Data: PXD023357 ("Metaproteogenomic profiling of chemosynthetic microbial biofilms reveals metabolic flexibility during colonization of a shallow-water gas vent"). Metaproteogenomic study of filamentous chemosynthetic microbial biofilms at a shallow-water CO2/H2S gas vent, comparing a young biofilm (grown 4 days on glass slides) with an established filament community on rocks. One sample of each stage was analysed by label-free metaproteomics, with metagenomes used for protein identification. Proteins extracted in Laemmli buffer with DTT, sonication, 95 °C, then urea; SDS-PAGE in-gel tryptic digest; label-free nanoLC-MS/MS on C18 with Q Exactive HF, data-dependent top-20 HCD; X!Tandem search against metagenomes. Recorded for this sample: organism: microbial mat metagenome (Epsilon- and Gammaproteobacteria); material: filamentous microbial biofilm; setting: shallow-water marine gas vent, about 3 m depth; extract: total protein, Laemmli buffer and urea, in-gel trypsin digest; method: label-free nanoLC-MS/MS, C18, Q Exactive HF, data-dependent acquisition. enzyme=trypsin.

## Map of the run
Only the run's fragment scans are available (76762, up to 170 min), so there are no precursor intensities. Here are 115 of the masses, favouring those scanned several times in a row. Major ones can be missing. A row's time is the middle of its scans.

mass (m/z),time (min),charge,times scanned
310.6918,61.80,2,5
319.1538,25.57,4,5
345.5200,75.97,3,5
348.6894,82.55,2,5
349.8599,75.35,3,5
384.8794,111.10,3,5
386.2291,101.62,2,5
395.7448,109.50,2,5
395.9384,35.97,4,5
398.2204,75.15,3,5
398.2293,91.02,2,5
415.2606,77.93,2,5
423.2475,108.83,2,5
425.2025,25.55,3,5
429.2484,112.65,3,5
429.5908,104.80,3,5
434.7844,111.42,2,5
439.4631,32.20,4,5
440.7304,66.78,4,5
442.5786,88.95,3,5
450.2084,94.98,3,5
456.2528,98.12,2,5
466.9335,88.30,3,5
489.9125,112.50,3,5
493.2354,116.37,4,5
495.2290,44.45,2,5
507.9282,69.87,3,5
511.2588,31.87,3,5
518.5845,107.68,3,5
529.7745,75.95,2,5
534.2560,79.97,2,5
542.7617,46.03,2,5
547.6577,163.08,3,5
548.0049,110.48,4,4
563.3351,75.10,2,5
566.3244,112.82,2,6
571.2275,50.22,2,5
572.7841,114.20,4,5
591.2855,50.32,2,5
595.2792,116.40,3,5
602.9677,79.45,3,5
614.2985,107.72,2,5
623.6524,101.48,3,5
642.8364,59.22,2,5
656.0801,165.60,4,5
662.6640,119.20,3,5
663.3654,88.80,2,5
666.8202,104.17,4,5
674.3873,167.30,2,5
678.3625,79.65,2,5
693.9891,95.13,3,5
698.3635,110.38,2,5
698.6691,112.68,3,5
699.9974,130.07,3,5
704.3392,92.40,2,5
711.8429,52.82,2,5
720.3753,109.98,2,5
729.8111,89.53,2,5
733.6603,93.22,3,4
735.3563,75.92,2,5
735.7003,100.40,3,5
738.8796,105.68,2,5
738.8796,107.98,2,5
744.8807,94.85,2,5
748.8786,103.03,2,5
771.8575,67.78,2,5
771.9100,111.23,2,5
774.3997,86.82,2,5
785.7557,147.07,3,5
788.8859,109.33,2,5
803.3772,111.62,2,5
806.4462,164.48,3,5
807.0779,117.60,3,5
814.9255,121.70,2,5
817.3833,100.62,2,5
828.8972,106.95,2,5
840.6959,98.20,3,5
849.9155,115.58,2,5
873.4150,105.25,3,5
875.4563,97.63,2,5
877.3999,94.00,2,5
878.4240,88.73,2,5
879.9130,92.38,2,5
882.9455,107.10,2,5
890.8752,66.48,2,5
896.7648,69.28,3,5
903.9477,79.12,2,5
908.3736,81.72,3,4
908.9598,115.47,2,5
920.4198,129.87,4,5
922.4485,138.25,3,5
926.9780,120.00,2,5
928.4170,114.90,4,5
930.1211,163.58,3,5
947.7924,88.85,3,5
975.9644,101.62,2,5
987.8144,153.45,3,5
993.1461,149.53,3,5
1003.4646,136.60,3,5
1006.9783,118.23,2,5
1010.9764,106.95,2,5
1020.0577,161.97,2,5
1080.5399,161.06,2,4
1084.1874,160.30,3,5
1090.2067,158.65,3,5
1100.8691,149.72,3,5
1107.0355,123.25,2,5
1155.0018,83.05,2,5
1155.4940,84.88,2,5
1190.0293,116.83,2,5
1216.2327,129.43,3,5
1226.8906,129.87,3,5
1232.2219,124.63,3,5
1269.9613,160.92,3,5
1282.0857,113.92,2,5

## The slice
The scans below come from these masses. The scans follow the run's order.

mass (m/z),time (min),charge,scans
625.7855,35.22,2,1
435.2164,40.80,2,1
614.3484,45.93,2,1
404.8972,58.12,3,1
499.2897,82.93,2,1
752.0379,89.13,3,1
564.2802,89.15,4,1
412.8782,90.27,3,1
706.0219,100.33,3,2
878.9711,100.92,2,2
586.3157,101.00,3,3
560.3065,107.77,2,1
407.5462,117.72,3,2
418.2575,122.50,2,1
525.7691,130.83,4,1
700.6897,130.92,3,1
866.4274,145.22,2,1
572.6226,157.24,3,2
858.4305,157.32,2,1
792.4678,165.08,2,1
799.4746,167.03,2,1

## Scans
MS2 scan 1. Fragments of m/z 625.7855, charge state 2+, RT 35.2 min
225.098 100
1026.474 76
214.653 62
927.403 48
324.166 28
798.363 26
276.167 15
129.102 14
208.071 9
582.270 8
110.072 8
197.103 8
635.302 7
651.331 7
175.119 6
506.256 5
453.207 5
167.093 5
Match: SHVEYETETR (99%)
Marked peaks: 110.072 imm(H); 175.119 y1; 197.103 a2; 225.098 b2; 276.167 y2; 324.166 b3; 453.207 b4; 506.256 y4; 582.270 y9^2; 635.302 y5; 798.363 y6; 927.403 y7; 1026.474 y8

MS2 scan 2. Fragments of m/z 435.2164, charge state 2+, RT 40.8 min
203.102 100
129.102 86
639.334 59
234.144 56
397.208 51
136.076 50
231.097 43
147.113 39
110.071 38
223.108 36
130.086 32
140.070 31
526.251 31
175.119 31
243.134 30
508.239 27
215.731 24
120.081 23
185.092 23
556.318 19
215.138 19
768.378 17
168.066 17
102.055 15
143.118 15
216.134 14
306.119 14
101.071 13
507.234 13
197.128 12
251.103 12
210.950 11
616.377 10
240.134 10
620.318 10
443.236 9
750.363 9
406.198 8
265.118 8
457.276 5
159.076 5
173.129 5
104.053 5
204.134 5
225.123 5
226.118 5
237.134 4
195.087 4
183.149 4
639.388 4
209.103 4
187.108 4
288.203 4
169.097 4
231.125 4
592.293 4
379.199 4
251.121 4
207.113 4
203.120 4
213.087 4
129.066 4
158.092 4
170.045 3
Match: TEIEYSK (98%)
Marked peaks: 102.055 imm(E); 129.102 y1-18; 130.086 y1-17; 136.076 imm(Y); 147.113 y1; 203.102 a2; 213.087 b2-18; 215.138 int(EI-28); 216.134 y2-18; 223.108 int(YS-28); 225.123 int(EI-18); 231.097 b2; 234.144 y2; 243.134 int(EI); 251.103 int(YS); 379.199 y3-18; 397.208 y3; 406.198 int(IEY); 508.239 y4-18; 526.251 y4; 639.334 y5; 750.363 y6-18; 768.378 y6

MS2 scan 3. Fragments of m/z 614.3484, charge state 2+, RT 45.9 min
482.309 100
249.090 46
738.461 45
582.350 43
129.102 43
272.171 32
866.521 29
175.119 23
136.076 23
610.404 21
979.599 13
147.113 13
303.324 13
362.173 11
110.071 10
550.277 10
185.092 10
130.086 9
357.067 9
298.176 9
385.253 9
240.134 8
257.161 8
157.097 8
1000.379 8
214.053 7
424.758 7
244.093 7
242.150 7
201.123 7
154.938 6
Match: TM(+15.99)LQQKPPIR (99%)
Marked peaks: 175.119 y1; 185.092 b2-64; 242.150 int(LQ); 249.090 b2; 257.161 int(QK); 298.176 b3-64; 362.173 b3; 385.253 y3; 482.309 y4; 582.350 p-64^2; 610.404 y5; 738.461 y6; 866.521 y7; 979.599 y8

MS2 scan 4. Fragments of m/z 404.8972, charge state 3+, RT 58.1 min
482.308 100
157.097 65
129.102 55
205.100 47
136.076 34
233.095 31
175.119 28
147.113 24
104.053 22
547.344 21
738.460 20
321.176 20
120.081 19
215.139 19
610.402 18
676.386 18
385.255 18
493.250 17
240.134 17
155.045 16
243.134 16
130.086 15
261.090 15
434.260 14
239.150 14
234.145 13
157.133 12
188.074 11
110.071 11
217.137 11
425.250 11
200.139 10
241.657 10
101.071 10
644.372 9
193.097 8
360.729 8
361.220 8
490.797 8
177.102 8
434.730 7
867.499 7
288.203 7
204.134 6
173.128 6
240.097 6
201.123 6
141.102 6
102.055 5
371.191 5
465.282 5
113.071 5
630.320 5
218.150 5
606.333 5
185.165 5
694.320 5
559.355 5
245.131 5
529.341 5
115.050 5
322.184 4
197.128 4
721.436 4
Compared with scan 3, the neutral mass is about 15.01 Da lighter. Recurring here: that scan's y1, y3, y4, y5 and y6.
Match: TMLQ(+0.98)QKPPIR (98%)
Marked peaks: 101.071 imm(Q); 104.053 imm(M); 175.119 y1; 205.100 a2; 233.095 b2; 241.657 y4^2; 288.203 y2; 361.220 y6-17^2; 371.191 int(LQ(+0.98)Q); 385.255 y3; 465.282 y4-17; 482.308 y4; 490.797 y8^2; 610.402 y5; 721.436 y6-17; 738.460 y6; 867.499 y7

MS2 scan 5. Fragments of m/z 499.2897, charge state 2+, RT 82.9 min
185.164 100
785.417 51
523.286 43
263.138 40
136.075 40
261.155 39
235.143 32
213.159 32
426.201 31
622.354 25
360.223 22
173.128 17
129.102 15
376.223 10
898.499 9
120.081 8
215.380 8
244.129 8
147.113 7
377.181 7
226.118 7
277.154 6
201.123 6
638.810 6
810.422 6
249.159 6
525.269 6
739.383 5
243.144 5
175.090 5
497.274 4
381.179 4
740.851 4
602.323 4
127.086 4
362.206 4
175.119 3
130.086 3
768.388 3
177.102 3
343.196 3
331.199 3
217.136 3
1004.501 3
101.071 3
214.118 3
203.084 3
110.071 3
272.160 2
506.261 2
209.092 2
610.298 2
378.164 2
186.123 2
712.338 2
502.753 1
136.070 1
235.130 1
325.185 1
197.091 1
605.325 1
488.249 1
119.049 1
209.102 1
Match: VLYVYVNK (99%)
Marked peaks: 129.102 y1-18; 130.086 y1-17; 136.075 imm(Y); 147.113 y1; 185.164 a2; 186.123 int(VN-28); 213.159 b2; 214.118 int(VN); 235.143 int(YV-28); 243.144 y2-18; 244.129 y2-17; 249.159 int(LY-28); 261.155 y2; 263.138 int(YV); 277.154 int(LY); 343.196 y3-17; 360.223 y3; 362.206 int(VYV); 376.223 b3; 377.181 int(YVN); 426.201 int(YVY); 506.261 y4-17; 523.286 y4; 525.269 int(YVYV); 605.325 y5-17; 622.354 y5; 768.388 y6-17; 785.417 y6; 898.499 y7
Probably co-isolated: TVAMIGFGSQGHAHAENLR [z=4] - 175.119 y1; 201.123 b2; 272.160 b3; 602.323 y5; 739.383 y6; 810.422 y7; 1004.501 y9

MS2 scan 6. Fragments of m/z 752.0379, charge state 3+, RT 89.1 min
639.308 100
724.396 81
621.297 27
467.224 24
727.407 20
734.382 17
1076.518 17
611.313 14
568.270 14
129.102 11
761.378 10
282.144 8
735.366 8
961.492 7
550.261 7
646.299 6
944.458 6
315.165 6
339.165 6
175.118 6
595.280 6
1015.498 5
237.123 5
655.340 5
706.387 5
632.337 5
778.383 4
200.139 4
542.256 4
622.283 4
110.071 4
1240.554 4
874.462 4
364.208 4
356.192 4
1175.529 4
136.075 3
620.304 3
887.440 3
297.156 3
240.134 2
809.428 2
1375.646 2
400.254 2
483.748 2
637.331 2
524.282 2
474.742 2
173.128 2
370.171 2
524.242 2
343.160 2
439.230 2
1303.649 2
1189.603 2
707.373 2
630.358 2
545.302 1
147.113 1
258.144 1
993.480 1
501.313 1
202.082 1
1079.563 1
Match: KEILEEHSLC(+57.02)AGC(+57.02)PEAAALR (90%) / KELLEEHSLC(+57.02)AGC(+57.02)PEAAALR (10%)
Mass alone cannot separate the I and L versions.
Marked peaks (top candidate): 110.071 imm(H); 175.118 y1; 240.134 b2-18; 258.144 b2; 343.160 int(EAAA); 364.208 y7^2; 467.224 int(EHSL); 474.742 b8-18^2; 483.748 b8^2; 501.313 y5; 620.304 b10^2; 630.358 y6; 727.407 y7; 887.440 y8; 944.458 y9; 1015.498 y10; 1079.563 b9; 1175.529 y11; 1375.646 y13

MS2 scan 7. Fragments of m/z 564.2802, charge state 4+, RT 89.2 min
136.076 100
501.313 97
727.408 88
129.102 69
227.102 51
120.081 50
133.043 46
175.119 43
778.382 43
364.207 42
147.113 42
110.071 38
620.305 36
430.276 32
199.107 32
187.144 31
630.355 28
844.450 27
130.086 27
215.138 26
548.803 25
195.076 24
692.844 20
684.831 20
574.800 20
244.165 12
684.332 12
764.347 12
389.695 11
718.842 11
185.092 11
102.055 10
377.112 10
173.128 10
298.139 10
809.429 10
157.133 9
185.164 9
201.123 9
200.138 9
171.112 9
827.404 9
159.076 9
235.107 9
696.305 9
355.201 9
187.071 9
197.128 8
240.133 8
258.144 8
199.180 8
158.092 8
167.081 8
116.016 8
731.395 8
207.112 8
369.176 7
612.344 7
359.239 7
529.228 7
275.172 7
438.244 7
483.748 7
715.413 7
Same neutral mass as scan 6, in a different charge state and at about the same time. Shared peaks include scan 6's b2, b8^2, b10^2, y1, y5, y6, y7 and y7^2.
Match: KEILEEHSLC(+57.02)AGC(+57.02)PEAAALR (90%) / KELLEEHSLC(+57.02)AGC(+57.02)PEAAALR (10%)
Mass alone cannot separate the I and L versions.
Marked peaks (top candidate): 102.055 imm(E); 110.071 imm(H); 133.043 imm(C(cam)); 158.092 y1-17; 175.119 y1; 240.133 b2-18; 258.144 b2; 298.139 int(PEA); 355.201 y7-18^2; 359.239 y3; 364.207 y7^2; 369.176 int(PEAA); 430.276 y4; 483.748 b8^2; 501.313 y5; 612.344 y6-18; 620.305 b10^2; 630.355 y6; 684.332 b12^2; 727.408 y7; 764.347 b13^2

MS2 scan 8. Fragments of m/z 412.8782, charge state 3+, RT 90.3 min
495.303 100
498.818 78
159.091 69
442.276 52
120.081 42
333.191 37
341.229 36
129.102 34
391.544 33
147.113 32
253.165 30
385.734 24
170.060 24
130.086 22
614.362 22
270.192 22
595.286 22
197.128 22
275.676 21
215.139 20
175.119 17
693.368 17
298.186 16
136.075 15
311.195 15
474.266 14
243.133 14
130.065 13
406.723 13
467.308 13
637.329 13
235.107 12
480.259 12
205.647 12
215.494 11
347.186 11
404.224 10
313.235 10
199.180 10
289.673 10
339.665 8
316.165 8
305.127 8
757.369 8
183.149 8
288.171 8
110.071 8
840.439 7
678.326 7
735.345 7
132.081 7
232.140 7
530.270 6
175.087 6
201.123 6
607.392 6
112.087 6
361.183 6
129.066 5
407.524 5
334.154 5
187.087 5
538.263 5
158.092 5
Match: LRAPGM(+15.99)DFWK (99%)
Marked peaks: 112.087 imm(R-17); 120.081 imm(F); 129.102 y1-18; 130.086 y1-17; 147.113 y1; 159.091 imm(W); 253.165 b2-17; 270.192 b2; 313.235 a3; 316.165 y2-17; 333.191 y2; 341.229 b3; 391.544 p-64^3; 467.308 a5; 480.259 y3; 495.303 b5; 595.286 y4; 678.326 y5-64; 693.368 b7-64; 735.345 y6-64; 757.369 b7; 840.439 b8-64

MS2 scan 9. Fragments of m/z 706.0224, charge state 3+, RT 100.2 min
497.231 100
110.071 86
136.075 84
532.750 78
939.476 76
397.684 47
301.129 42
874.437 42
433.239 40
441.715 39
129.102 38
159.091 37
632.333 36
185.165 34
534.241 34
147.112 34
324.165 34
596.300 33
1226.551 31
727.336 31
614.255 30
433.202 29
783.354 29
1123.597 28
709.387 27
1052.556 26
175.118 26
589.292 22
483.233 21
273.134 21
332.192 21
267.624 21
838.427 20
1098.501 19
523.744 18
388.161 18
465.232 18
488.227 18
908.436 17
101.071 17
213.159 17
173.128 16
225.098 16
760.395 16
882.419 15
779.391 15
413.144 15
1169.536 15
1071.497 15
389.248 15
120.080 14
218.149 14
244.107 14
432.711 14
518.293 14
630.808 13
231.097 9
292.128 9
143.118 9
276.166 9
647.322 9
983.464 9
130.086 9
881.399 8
Match: HSTAHLM(+15.99)AQAITELYTNAK (99%)
Marked peaks: 101.071 imm(Q); 110.071 imm(H); 129.102 y1-18; 130.086 y1-17; 136.075 imm(Y); 147.112 y1; 218.149 y2; 225.098 b2; 231.097 int(TE); 267.624 b5^2; 324.165 b6^2; 332.192 y3; 397.684 b7^2; 433.202 b8^2; 433.239 y4; 488.227 b9-18^2; 497.231 b9^2; 523.744 b10-18^2; 532.750 b10^2; 534.241 b5; 589.292 b11^2; 596.300 y5; 630.808 b12-18^2; 647.322 b6; 709.387 y6; 838.427 y7; 939.476 y8; 1052.556 y9; 1123.597 y10

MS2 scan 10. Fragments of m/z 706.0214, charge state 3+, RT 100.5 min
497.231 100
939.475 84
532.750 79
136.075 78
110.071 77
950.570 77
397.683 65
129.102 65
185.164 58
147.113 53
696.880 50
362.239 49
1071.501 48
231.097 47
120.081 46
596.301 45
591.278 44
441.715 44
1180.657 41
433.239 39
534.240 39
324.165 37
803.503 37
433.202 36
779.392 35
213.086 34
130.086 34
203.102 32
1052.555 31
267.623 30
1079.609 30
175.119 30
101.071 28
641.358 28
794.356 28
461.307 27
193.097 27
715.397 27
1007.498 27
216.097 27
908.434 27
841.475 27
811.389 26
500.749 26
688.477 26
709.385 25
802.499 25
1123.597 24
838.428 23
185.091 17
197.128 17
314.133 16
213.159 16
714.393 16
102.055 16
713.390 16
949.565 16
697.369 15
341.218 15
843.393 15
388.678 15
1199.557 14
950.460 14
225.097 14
The same precursor as scan 9 and at about the same time. The peaks in common include that scan's y1, y4, y5, y6, y7, y8, y9 and y10.
Match: HSTAHLM(+15.99)AQAITELYTNAK (99%)
Marked peaks: 101.071 imm(Q); 102.055 imm(E); 110.071 imm(H); 129.102 y1-18; 130.086 y1-17; 136.075 imm(Y); 147.113 y1; 203.102 int(TE-28); 213.086 int(TE-18); 216.097 int(TN); 225.097 b2; 231.097 int(TE); 267.623 b5^2; 324.165 b6^2; 388.678 b7-18^2; 397.683 b7^2; 433.202 b8^2; 433.239 y4; 497.231 b9^2; 532.750 b10^2; 534.240 b5; 596.301 y5; 709.385 y6; 794.356 b7; 838.428 y7; 939.475 y8; 1052.555 y9; 1123.597 y10

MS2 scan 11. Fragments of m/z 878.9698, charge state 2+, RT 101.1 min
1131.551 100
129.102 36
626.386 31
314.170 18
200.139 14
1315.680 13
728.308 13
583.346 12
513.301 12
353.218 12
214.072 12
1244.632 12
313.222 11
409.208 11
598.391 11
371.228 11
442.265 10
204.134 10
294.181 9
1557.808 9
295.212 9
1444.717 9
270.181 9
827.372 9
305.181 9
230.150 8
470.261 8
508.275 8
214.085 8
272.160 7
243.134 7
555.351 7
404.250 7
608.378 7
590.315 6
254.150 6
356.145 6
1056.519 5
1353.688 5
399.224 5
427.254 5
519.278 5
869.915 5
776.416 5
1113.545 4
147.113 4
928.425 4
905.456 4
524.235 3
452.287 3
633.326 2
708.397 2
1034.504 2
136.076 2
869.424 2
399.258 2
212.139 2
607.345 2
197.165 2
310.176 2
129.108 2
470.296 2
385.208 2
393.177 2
Match: AKLEALPEESVADVTKG (99%)
Marked peaks: 200.139 b2; 204.134 y2; 212.139 int(TK-18); 230.150 int(TK); 243.134 int(LE); 295.212 b3-18; 305.181 y3; 313.222 b3; 314.170 int(LEA); 353.218 int(KLE-18); 356.145 int(PEE); 371.228 int(KLE); 385.208 int(VADV); 404.250 y4; 427.254 int(LEAL); 442.265 b4; 513.301 b5; 519.278 y5; 590.315 y6; 598.391 a6; 608.378 b6-18; 626.386 b6; 776.416 y8; 905.456 y9; 1034.504 y10; 1113.545 y11-18; 1131.551 y11; 1244.632 y12; 1315.680 y13; 1353.688 b13; 1444.717 y14; 1557.808 y15

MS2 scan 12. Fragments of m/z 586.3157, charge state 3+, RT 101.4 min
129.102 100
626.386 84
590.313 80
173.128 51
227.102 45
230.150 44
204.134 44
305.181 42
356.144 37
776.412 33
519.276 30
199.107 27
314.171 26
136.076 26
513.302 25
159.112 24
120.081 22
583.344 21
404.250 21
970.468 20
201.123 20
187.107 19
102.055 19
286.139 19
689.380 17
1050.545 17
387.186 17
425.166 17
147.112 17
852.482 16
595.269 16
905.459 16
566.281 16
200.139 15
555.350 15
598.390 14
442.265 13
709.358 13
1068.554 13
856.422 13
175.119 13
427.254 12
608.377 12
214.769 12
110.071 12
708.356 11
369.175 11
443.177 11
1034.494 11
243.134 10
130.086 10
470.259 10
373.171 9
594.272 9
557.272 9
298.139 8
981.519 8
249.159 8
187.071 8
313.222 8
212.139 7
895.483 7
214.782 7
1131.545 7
The same neutral mass as scan 11, in a different charge state and at about the same time. Shared peaks include that scan's y3, y4, y5, y6, y8, y9, y10 and y11.
Match: AKLEALPEESVADVTKG (99%)
Marked peaks: 102.055 imm(E); 173.128 int(VT-28); 187.071 int(AD); 187.107 y2-17; 199.107 int(PE-28); 200.139 b2; 201.123 int(VT); 204.134 y2; 212.139 int(TK-18); 227.102 int(PE); 230.150 int(TK); 243.134 int(LE); 286.139 int(VAD); 305.181 y3; 313.222 b3; 314.171 int(LEA); 356.144 int(PEE); 373.171 int(SVAD); 387.186 int(ESVA); 404.250 y4; 427.254 int(LEAL); 442.265 b4; 443.177 int(PEES); 513.302 b5; 519.276 y5; 557.272 y11-18^2; 566.281 y11^2; 590.313 y6; 598.390 a6; 608.377 b6-18; 626.386 b6; 689.380 y7; 776.412 y8; 852.482 b8; 905.459 y9; 981.519 b9; 1034.494 y10; 1050.545 b10-18; 1068.554 b10; 1131.545 y11

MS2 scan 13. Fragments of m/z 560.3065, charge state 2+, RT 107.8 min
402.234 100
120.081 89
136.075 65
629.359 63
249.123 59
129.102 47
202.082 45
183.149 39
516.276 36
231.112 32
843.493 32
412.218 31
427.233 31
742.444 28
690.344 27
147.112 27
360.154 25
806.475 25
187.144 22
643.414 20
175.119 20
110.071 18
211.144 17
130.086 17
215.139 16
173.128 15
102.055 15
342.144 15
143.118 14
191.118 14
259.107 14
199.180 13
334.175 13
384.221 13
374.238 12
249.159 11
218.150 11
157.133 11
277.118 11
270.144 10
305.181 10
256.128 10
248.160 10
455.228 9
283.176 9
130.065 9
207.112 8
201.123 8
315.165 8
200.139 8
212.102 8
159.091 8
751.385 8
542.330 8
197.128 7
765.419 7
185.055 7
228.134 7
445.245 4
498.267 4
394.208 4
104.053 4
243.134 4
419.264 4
Match: EFTLLNPGTK (99%)
Marked peaks: 102.055 a1; 120.081 imm(F); 129.102 y1-18; 130.086 y1-17; 147.112 y1; 187.144 int(TL-28); 197.128 int(TL-18); 200.139 int(LN-28); 212.102 int(NP); 215.139 int(TL); 228.134 int(LN); 248.160 y2; 249.123 a2; 256.128 int(PGT); 259.107 b2-18; 277.118 b2; 305.181 y3; 360.154 b3-18; 384.221 y4-18; 402.234 y4; 498.267 y5-18; 516.276 y5; 629.359 y6; 742.444 y7; 843.493 y8

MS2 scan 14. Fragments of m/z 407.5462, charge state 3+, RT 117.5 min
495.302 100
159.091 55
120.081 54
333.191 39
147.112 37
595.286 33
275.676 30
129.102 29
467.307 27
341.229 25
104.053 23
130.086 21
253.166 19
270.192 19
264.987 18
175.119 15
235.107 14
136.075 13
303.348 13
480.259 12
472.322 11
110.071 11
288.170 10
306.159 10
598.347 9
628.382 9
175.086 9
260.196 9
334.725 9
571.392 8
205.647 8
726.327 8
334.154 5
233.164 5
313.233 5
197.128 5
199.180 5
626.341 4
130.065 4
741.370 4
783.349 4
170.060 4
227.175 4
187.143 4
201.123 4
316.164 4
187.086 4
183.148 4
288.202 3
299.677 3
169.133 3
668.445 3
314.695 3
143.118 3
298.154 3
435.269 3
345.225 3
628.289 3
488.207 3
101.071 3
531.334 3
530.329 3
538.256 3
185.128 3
Against scan 8, the neutral mass is about 16.00 Da lighter. Recurring here: scan 8's b2, b3, b5, y1, y2, y3 and y4. Shifted by that mass: that scan's b7 to 741.370.
Match: LRAPGMDFWK (99%)
Marked peaks: 104.053 imm(M); 120.081 imm(F); 129.102 y1-18; 130.086 y1-17; 147.112 y1; 159.091 imm(W); 253.166 b2-17; 270.192 b2; 306.159 int(FW-28); 313.233 a3; 316.164 y2-17; 333.191 y2; 334.154 int(FW); 341.229 b3; 467.307 a5; 480.259 y3; 495.302 b5; 595.286 y4; 598.347 a6; 626.341 b6; 726.327 y5; 741.370 b7; 783.349 y6

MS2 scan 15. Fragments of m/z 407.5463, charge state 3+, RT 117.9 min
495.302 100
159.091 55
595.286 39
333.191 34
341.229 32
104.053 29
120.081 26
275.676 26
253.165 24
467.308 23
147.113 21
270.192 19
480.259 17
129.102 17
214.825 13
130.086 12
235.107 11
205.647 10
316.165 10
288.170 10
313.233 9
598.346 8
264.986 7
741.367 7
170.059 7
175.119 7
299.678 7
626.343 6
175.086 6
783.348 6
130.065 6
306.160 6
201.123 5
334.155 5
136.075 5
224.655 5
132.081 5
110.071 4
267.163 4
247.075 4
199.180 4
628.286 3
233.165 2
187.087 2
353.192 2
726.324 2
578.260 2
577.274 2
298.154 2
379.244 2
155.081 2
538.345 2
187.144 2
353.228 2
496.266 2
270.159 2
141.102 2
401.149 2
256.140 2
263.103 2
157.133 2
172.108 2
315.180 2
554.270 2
The same precursor as scan 14 and at about the same time. Recurring here: that scan's b6, b7, y1, y2, y3, y4, y5 and y6.
Match: LRAPGMDFWK (99%)
Marked peaks: 104.053 imm(M); 120.081 imm(F); 129.102 y1-18; 130.086 y1-17; 147.113 y1; 155.081 int(PG); 159.091 imm(W); 235.107 int(DF-28); 247.075 int(MD); 253.165 b2-17; 263.103 int(DF); 270.192 b2; 306.160 int(FW-28); 313.233 a3; 315.180 y2-18; 316.165 y2-17; 333.191 y2; 334.155 int(FW); 341.229 b3; 401.149 int(PGMD); 467.308 a5; 480.259 y3; 495.302 b5; 554.270 y9^2; 577.274 y4-18; 578.260 y4-17; 595.286 y4; 598.346 a6; 626.343 b6; 726.324 y5; 741.367 b7; 783.348 y6

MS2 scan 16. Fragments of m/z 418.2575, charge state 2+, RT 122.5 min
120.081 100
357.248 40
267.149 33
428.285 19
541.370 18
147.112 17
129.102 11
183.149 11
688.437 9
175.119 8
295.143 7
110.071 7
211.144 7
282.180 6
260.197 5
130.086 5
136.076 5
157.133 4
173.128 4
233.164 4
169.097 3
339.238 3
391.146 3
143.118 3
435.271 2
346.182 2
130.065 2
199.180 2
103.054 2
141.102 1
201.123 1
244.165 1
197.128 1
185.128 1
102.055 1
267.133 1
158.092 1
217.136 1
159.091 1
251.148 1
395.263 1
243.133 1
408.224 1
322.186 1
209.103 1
Match: FFIAPIK (99%)
Marked peaks: 120.081 imm(F); 129.102 y1-18; 130.086 y1-17; 141.102 int(AP-28); 147.112 y1; 157.133 int(IA-28); 169.097 int(AP); 183.149 int(PI-28); 185.128 int(IA); 211.144 int(PI); 260.197 y2; 267.149 a2; 282.180 int(IAP); 295.143 b2; 339.238 y3-18; 357.248 y3; 395.263 int(IAPI); 408.224 b3; 428.285 y4; 541.370 y5; 688.437 y6

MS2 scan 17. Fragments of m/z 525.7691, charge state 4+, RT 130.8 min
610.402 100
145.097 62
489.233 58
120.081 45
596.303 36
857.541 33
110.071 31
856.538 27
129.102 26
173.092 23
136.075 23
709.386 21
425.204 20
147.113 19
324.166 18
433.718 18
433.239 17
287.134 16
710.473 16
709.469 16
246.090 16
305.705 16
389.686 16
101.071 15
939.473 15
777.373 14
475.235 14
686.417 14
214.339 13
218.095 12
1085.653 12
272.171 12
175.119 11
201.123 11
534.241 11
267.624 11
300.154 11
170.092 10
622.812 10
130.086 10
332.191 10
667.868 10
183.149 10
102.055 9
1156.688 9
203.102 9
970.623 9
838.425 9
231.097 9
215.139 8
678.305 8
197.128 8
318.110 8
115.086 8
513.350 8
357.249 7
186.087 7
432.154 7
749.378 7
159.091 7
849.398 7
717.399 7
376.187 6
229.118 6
Against scan 10, this peptide measures about 16.00 Da lighter. The peaks in common include scan 10's b5^2, b6^2, y1, y4, y5, y6, y7 and y8. Shifted by that mass, divided by the ion's charge: scan 10's b7^2 to 389.686, b8^2 to 425.204, b9^2 to 489.233.
Match: HSTAHLMAQAITELYTNAK (99%)
Marked peaks: 101.071 imm(Q); 102.055 imm(E); 110.071 imm(H); 129.102 y1-18; 130.086 y1-17; 136.075 imm(Y); 147.113 y1; 201.123 y2-17; 267.624 b5^2; 324.166 b6^2; 332.191 y3; 389.686 b7^2; 425.204 b8^2; 433.239 y4; 489.233 b9^2; 534.241 b5; 596.303 y5; 622.812 b12-18^2; 709.386 y6; 838.425 y7; 849.398 b8; 939.473 y8
Probably co-isolated: TANMADIFVPLKPR [z=3] - 173.092 b2; 175.119 y1; 272.171 y2; 287.134 b3; 513.350 y4; 610.402 y5; 709.469 y6; 856.538 y7

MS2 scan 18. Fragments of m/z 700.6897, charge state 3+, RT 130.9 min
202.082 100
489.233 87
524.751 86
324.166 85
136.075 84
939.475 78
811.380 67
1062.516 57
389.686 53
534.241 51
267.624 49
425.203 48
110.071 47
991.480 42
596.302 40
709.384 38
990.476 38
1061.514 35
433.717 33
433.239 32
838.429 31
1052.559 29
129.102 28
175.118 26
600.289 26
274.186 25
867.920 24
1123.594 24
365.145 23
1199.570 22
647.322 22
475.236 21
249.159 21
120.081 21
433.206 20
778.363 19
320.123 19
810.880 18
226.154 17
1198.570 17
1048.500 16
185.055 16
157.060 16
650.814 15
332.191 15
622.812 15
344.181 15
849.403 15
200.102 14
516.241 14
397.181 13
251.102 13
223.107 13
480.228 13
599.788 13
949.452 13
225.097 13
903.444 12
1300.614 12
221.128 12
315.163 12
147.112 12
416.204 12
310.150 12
The same neutral mass as scan 17, in a different charge state and at about the same time. Shared peaks include that scan's b9^2, y1, y3, y4, y5, y6, y7 and y8.
Match: HSTAHLMAQAITELYTNAK (99%)
Marked peaks: 110.071 imm(H); 129.102 y1-18; 136.075 imm(Y); 147.112 y1; 200.102 int(AQ); 225.097 b2; 267.624 b5^2; 310.150 int(TAH); 315.163 y3-17; 324.166 b6^2; 332.191 y3; 344.181 int(ITE); 389.686 b7^2; 397.181 b4; 425.203 b8^2; 433.239 y4; 480.228 b9-18^2; 489.233 b9^2; 524.751 b10^2; 534.241 b5; 596.302 y5; 622.812 b12-18^2; 647.322 b6; 709.384 y6; 778.363 b7; 838.429 y7; 849.403 b8; 939.475 y8; 1048.500 b10; 1052.559 y9; 1123.594 y10
Probably co-isolated: SNYISYATHASWQWEVR [z=3] - 175.118 y1; 202.082 b2; 274.186 y2; 365.145 b3; 903.444 y6; 990.476 y7; 1061.514 y8; 1198.570 y9

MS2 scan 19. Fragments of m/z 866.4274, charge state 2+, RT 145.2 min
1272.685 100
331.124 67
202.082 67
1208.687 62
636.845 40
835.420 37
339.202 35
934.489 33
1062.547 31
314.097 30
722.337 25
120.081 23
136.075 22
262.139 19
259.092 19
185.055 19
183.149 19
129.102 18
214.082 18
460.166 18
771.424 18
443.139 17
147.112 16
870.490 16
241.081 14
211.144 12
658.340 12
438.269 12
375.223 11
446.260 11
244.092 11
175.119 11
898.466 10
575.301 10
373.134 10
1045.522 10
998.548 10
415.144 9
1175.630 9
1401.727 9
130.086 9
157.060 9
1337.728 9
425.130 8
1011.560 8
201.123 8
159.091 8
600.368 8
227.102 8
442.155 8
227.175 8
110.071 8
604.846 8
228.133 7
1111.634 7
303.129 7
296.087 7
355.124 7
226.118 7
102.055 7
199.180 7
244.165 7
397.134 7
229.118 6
Match: SNEEPLQVIM(+15.99)DAIEK (99%)
Marked peaks: 102.055 imm(E); 129.102 y1-18; 130.086 y1-17; 147.112 y1; 183.149 int(PL-28); 185.055 b2-17; 202.082 b2; 211.144 int(PL); 227.102 int(EP); 228.133 int(QV); 241.081 int(EE-18); 244.092 int(NE); 259.092 int(EE); 303.129 a3; 314.097 b3-17; 331.124 b3; 339.202 int(PLQ); 355.124 int(NEE-18); 373.134 int(NEE); 438.269 int(PLQV); 442.155 b4-18; 443.139 b4-17; 460.166 b4; 575.301 y5; 604.846 y11-64^2; 636.845 y11^2; 658.340 y6-64; 722.337 y6; 771.424 y7-64; 835.420 y7; 870.490 y8-64; 934.489 y8; 998.548 y9-64; 1045.522 y9-17; 1062.547 y9; 1111.634 y10-64; 1175.630 y10; 1208.687 y11-64; 1272.685 y11; 1337.728 y12-64; 1401.727 y12

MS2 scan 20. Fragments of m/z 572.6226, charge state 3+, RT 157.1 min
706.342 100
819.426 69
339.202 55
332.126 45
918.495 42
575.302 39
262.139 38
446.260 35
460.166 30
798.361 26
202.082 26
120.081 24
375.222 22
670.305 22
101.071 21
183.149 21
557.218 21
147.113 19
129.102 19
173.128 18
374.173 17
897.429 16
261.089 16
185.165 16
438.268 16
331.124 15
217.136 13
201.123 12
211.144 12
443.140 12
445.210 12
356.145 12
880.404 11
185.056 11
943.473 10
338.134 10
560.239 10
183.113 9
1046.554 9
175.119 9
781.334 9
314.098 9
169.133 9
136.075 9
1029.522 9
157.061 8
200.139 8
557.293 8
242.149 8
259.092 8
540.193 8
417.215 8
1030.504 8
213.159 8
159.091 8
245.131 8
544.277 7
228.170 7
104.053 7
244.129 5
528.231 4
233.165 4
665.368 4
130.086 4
Against scan 19, the neutral mass is about 15.99 Da lighter. Recurring here: scan 19's b2, b3, b4, y1 and y5. Shifted by that mass: scan 19's y6 to 706.342, y7 to 819.426, y8 to 918.495, y9 to 1046.554.
Match: SNEEPLQVIMDAIEK (99%)
Marked peaks: 101.071 imm(Q); 104.053 imm(M); 129.102 y1-18; 130.086 y1-17; 147.113 y1; 183.149 int(PL-28); 185.056 b2-17; 185.165 int(VI-28); 202.082 b2; 211.144 int(PL); 213.159 int(VI); 217.136 int(IM-28); 242.149 int(LQ); 245.131 int(IM); 259.092 int(EE); 314.098 b3-17; 331.124 b3; 338.134 int(EEP-18); 339.202 int(PLQ); 356.145 int(EEP); 438.268 int(PLQV); 443.140 b4-17; 460.166 b4; 540.193 b5-17; 557.218 b5; 557.293 y5-18; 575.302 y5; 670.305 b6; 706.342 y6; 781.334 b7-17; 798.361 b7; 819.426 y7; 880.404 b8-17; 897.429 b8; 918.495 y8; 1029.522 y9-17; 1046.554 y9

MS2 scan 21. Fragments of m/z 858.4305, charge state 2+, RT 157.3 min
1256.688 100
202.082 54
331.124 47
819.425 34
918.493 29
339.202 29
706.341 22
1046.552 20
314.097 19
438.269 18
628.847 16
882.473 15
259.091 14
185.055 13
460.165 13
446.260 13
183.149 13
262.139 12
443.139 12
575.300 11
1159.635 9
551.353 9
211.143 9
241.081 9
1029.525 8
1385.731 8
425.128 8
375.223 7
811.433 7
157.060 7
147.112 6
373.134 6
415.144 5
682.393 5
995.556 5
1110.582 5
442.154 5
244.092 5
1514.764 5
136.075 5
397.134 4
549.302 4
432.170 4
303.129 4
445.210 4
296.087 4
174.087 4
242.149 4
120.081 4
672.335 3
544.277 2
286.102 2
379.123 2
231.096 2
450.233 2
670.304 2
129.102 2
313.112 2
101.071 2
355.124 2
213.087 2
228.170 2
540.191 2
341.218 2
The same neutral mass as scan 20, in a different charge state and at about the same time. The peaks in common include that scan's b4, b6, y1, y5, y6, y7, y8 and y9.
Match: SNEEPLQVIMDAIEK (99%)
Marked peaks: 101.071 imm(Q); 129.102 y1-18; 147.112 y1; 174.087 a2; 183.149 int(PL-28); 185.055 b2-17; 202.082 b2; 211.143 int(PL); 231.096 int(EE-28); 241.081 int(EE-18); 242.149 int(LQ); 244.092 int(NE); 259.091 int(EE); 303.129 a3; 313.112 b3-18; 314.097 b3-17; 331.124 b3; 339.202 int(PLQ); 341.218 int(LQV); 355.124 int(NEE-18); 373.134 int(NEE); 432.170 a4; 438.269 int(PLQV); 442.154 b4-18; 443.139 b4-17; 460.165 b4; 540.191 b5-17; 551.353 int(PLQVI); 575.300 y5; 628.847 y11^2; 670.304 b6; 682.393 int(PLQVIM); 706.341 y6; 819.425 y7; 918.493 y8; 1029.525 y9-17; 1046.552 y9; 1159.635 y10; 1256.688 y11; 1385.731 y12; 1514.764 y13

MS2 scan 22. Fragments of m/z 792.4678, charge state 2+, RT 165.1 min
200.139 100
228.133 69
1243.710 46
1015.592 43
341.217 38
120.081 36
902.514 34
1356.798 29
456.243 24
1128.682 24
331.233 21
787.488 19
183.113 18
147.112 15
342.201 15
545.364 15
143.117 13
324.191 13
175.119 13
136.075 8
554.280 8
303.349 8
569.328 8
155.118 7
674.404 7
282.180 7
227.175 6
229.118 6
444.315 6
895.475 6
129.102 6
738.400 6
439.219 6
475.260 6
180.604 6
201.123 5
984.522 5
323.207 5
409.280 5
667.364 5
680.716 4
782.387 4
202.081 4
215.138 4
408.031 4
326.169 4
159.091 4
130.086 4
Match: NLLDILDIETIALK (99%)
Marked peaks: 129.102 y1-18; 130.086 y1-17; 147.112 y1; 200.139 a2; 201.123 int(LD-28); 215.138 int(TI); 227.175 int(LL); 228.133 b2; 229.118 int(LD); 323.207 b3-18; 324.191 b3-17; 331.233 y3; 341.217 b3; 342.201 int(LLD); 439.219 b4-17; 444.315 y4; 456.243 b4; 545.364 y5; 569.328 b5; 674.404 y6; 787.488 y7; 902.514 y8; 1015.592 y9; 1128.682 y10; 1243.710 y11; 1356.798 y12

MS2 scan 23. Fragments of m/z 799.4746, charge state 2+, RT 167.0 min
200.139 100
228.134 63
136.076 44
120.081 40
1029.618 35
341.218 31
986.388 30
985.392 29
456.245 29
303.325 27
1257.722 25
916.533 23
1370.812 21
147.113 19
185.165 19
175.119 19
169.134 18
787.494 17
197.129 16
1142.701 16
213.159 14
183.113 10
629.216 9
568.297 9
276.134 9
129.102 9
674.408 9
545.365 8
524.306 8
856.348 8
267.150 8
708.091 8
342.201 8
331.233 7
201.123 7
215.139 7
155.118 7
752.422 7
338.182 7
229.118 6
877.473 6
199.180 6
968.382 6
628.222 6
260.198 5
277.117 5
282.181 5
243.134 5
Match: unknown

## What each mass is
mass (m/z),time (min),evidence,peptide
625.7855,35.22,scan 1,SHVEYETETR
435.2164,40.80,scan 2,TEIEYSK
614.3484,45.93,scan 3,TM(+15.99)LQQKPPIR
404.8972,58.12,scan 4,TMLQ(+0.98)QKPPIR
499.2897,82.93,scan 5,VLYVYVNK
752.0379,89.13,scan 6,KEILEEHSLC(+57.02)AGC(+57.02)PEAAALR
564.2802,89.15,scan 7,KEILEEHSLC(+57.02)AGC(+57.02)PEAAALR
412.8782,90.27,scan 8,LRAPGM(+15.99)DFWK
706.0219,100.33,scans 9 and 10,HSTAHLM(+15.99)AQAITELYTNAK
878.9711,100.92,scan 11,AKLEALPEESVADVTKG
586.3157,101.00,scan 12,AKLEALPEESVADVTKG
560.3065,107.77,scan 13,EFTLLNPGTK
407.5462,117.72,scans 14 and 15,LRAPGMDFWK
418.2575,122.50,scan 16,FFIAPIK
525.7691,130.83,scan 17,HSTAHLMAQAITELYTNAK
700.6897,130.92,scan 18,HSTAHLMAQAITELYTNAK
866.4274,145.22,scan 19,SNEEPLQVIM(+15.99)DAIEK
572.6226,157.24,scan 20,SNEEPLQVIMDAIEK
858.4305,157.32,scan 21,SNEEPLQVIMDAIEK
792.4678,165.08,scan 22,NLLDILDIETIALK
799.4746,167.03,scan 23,unlabelled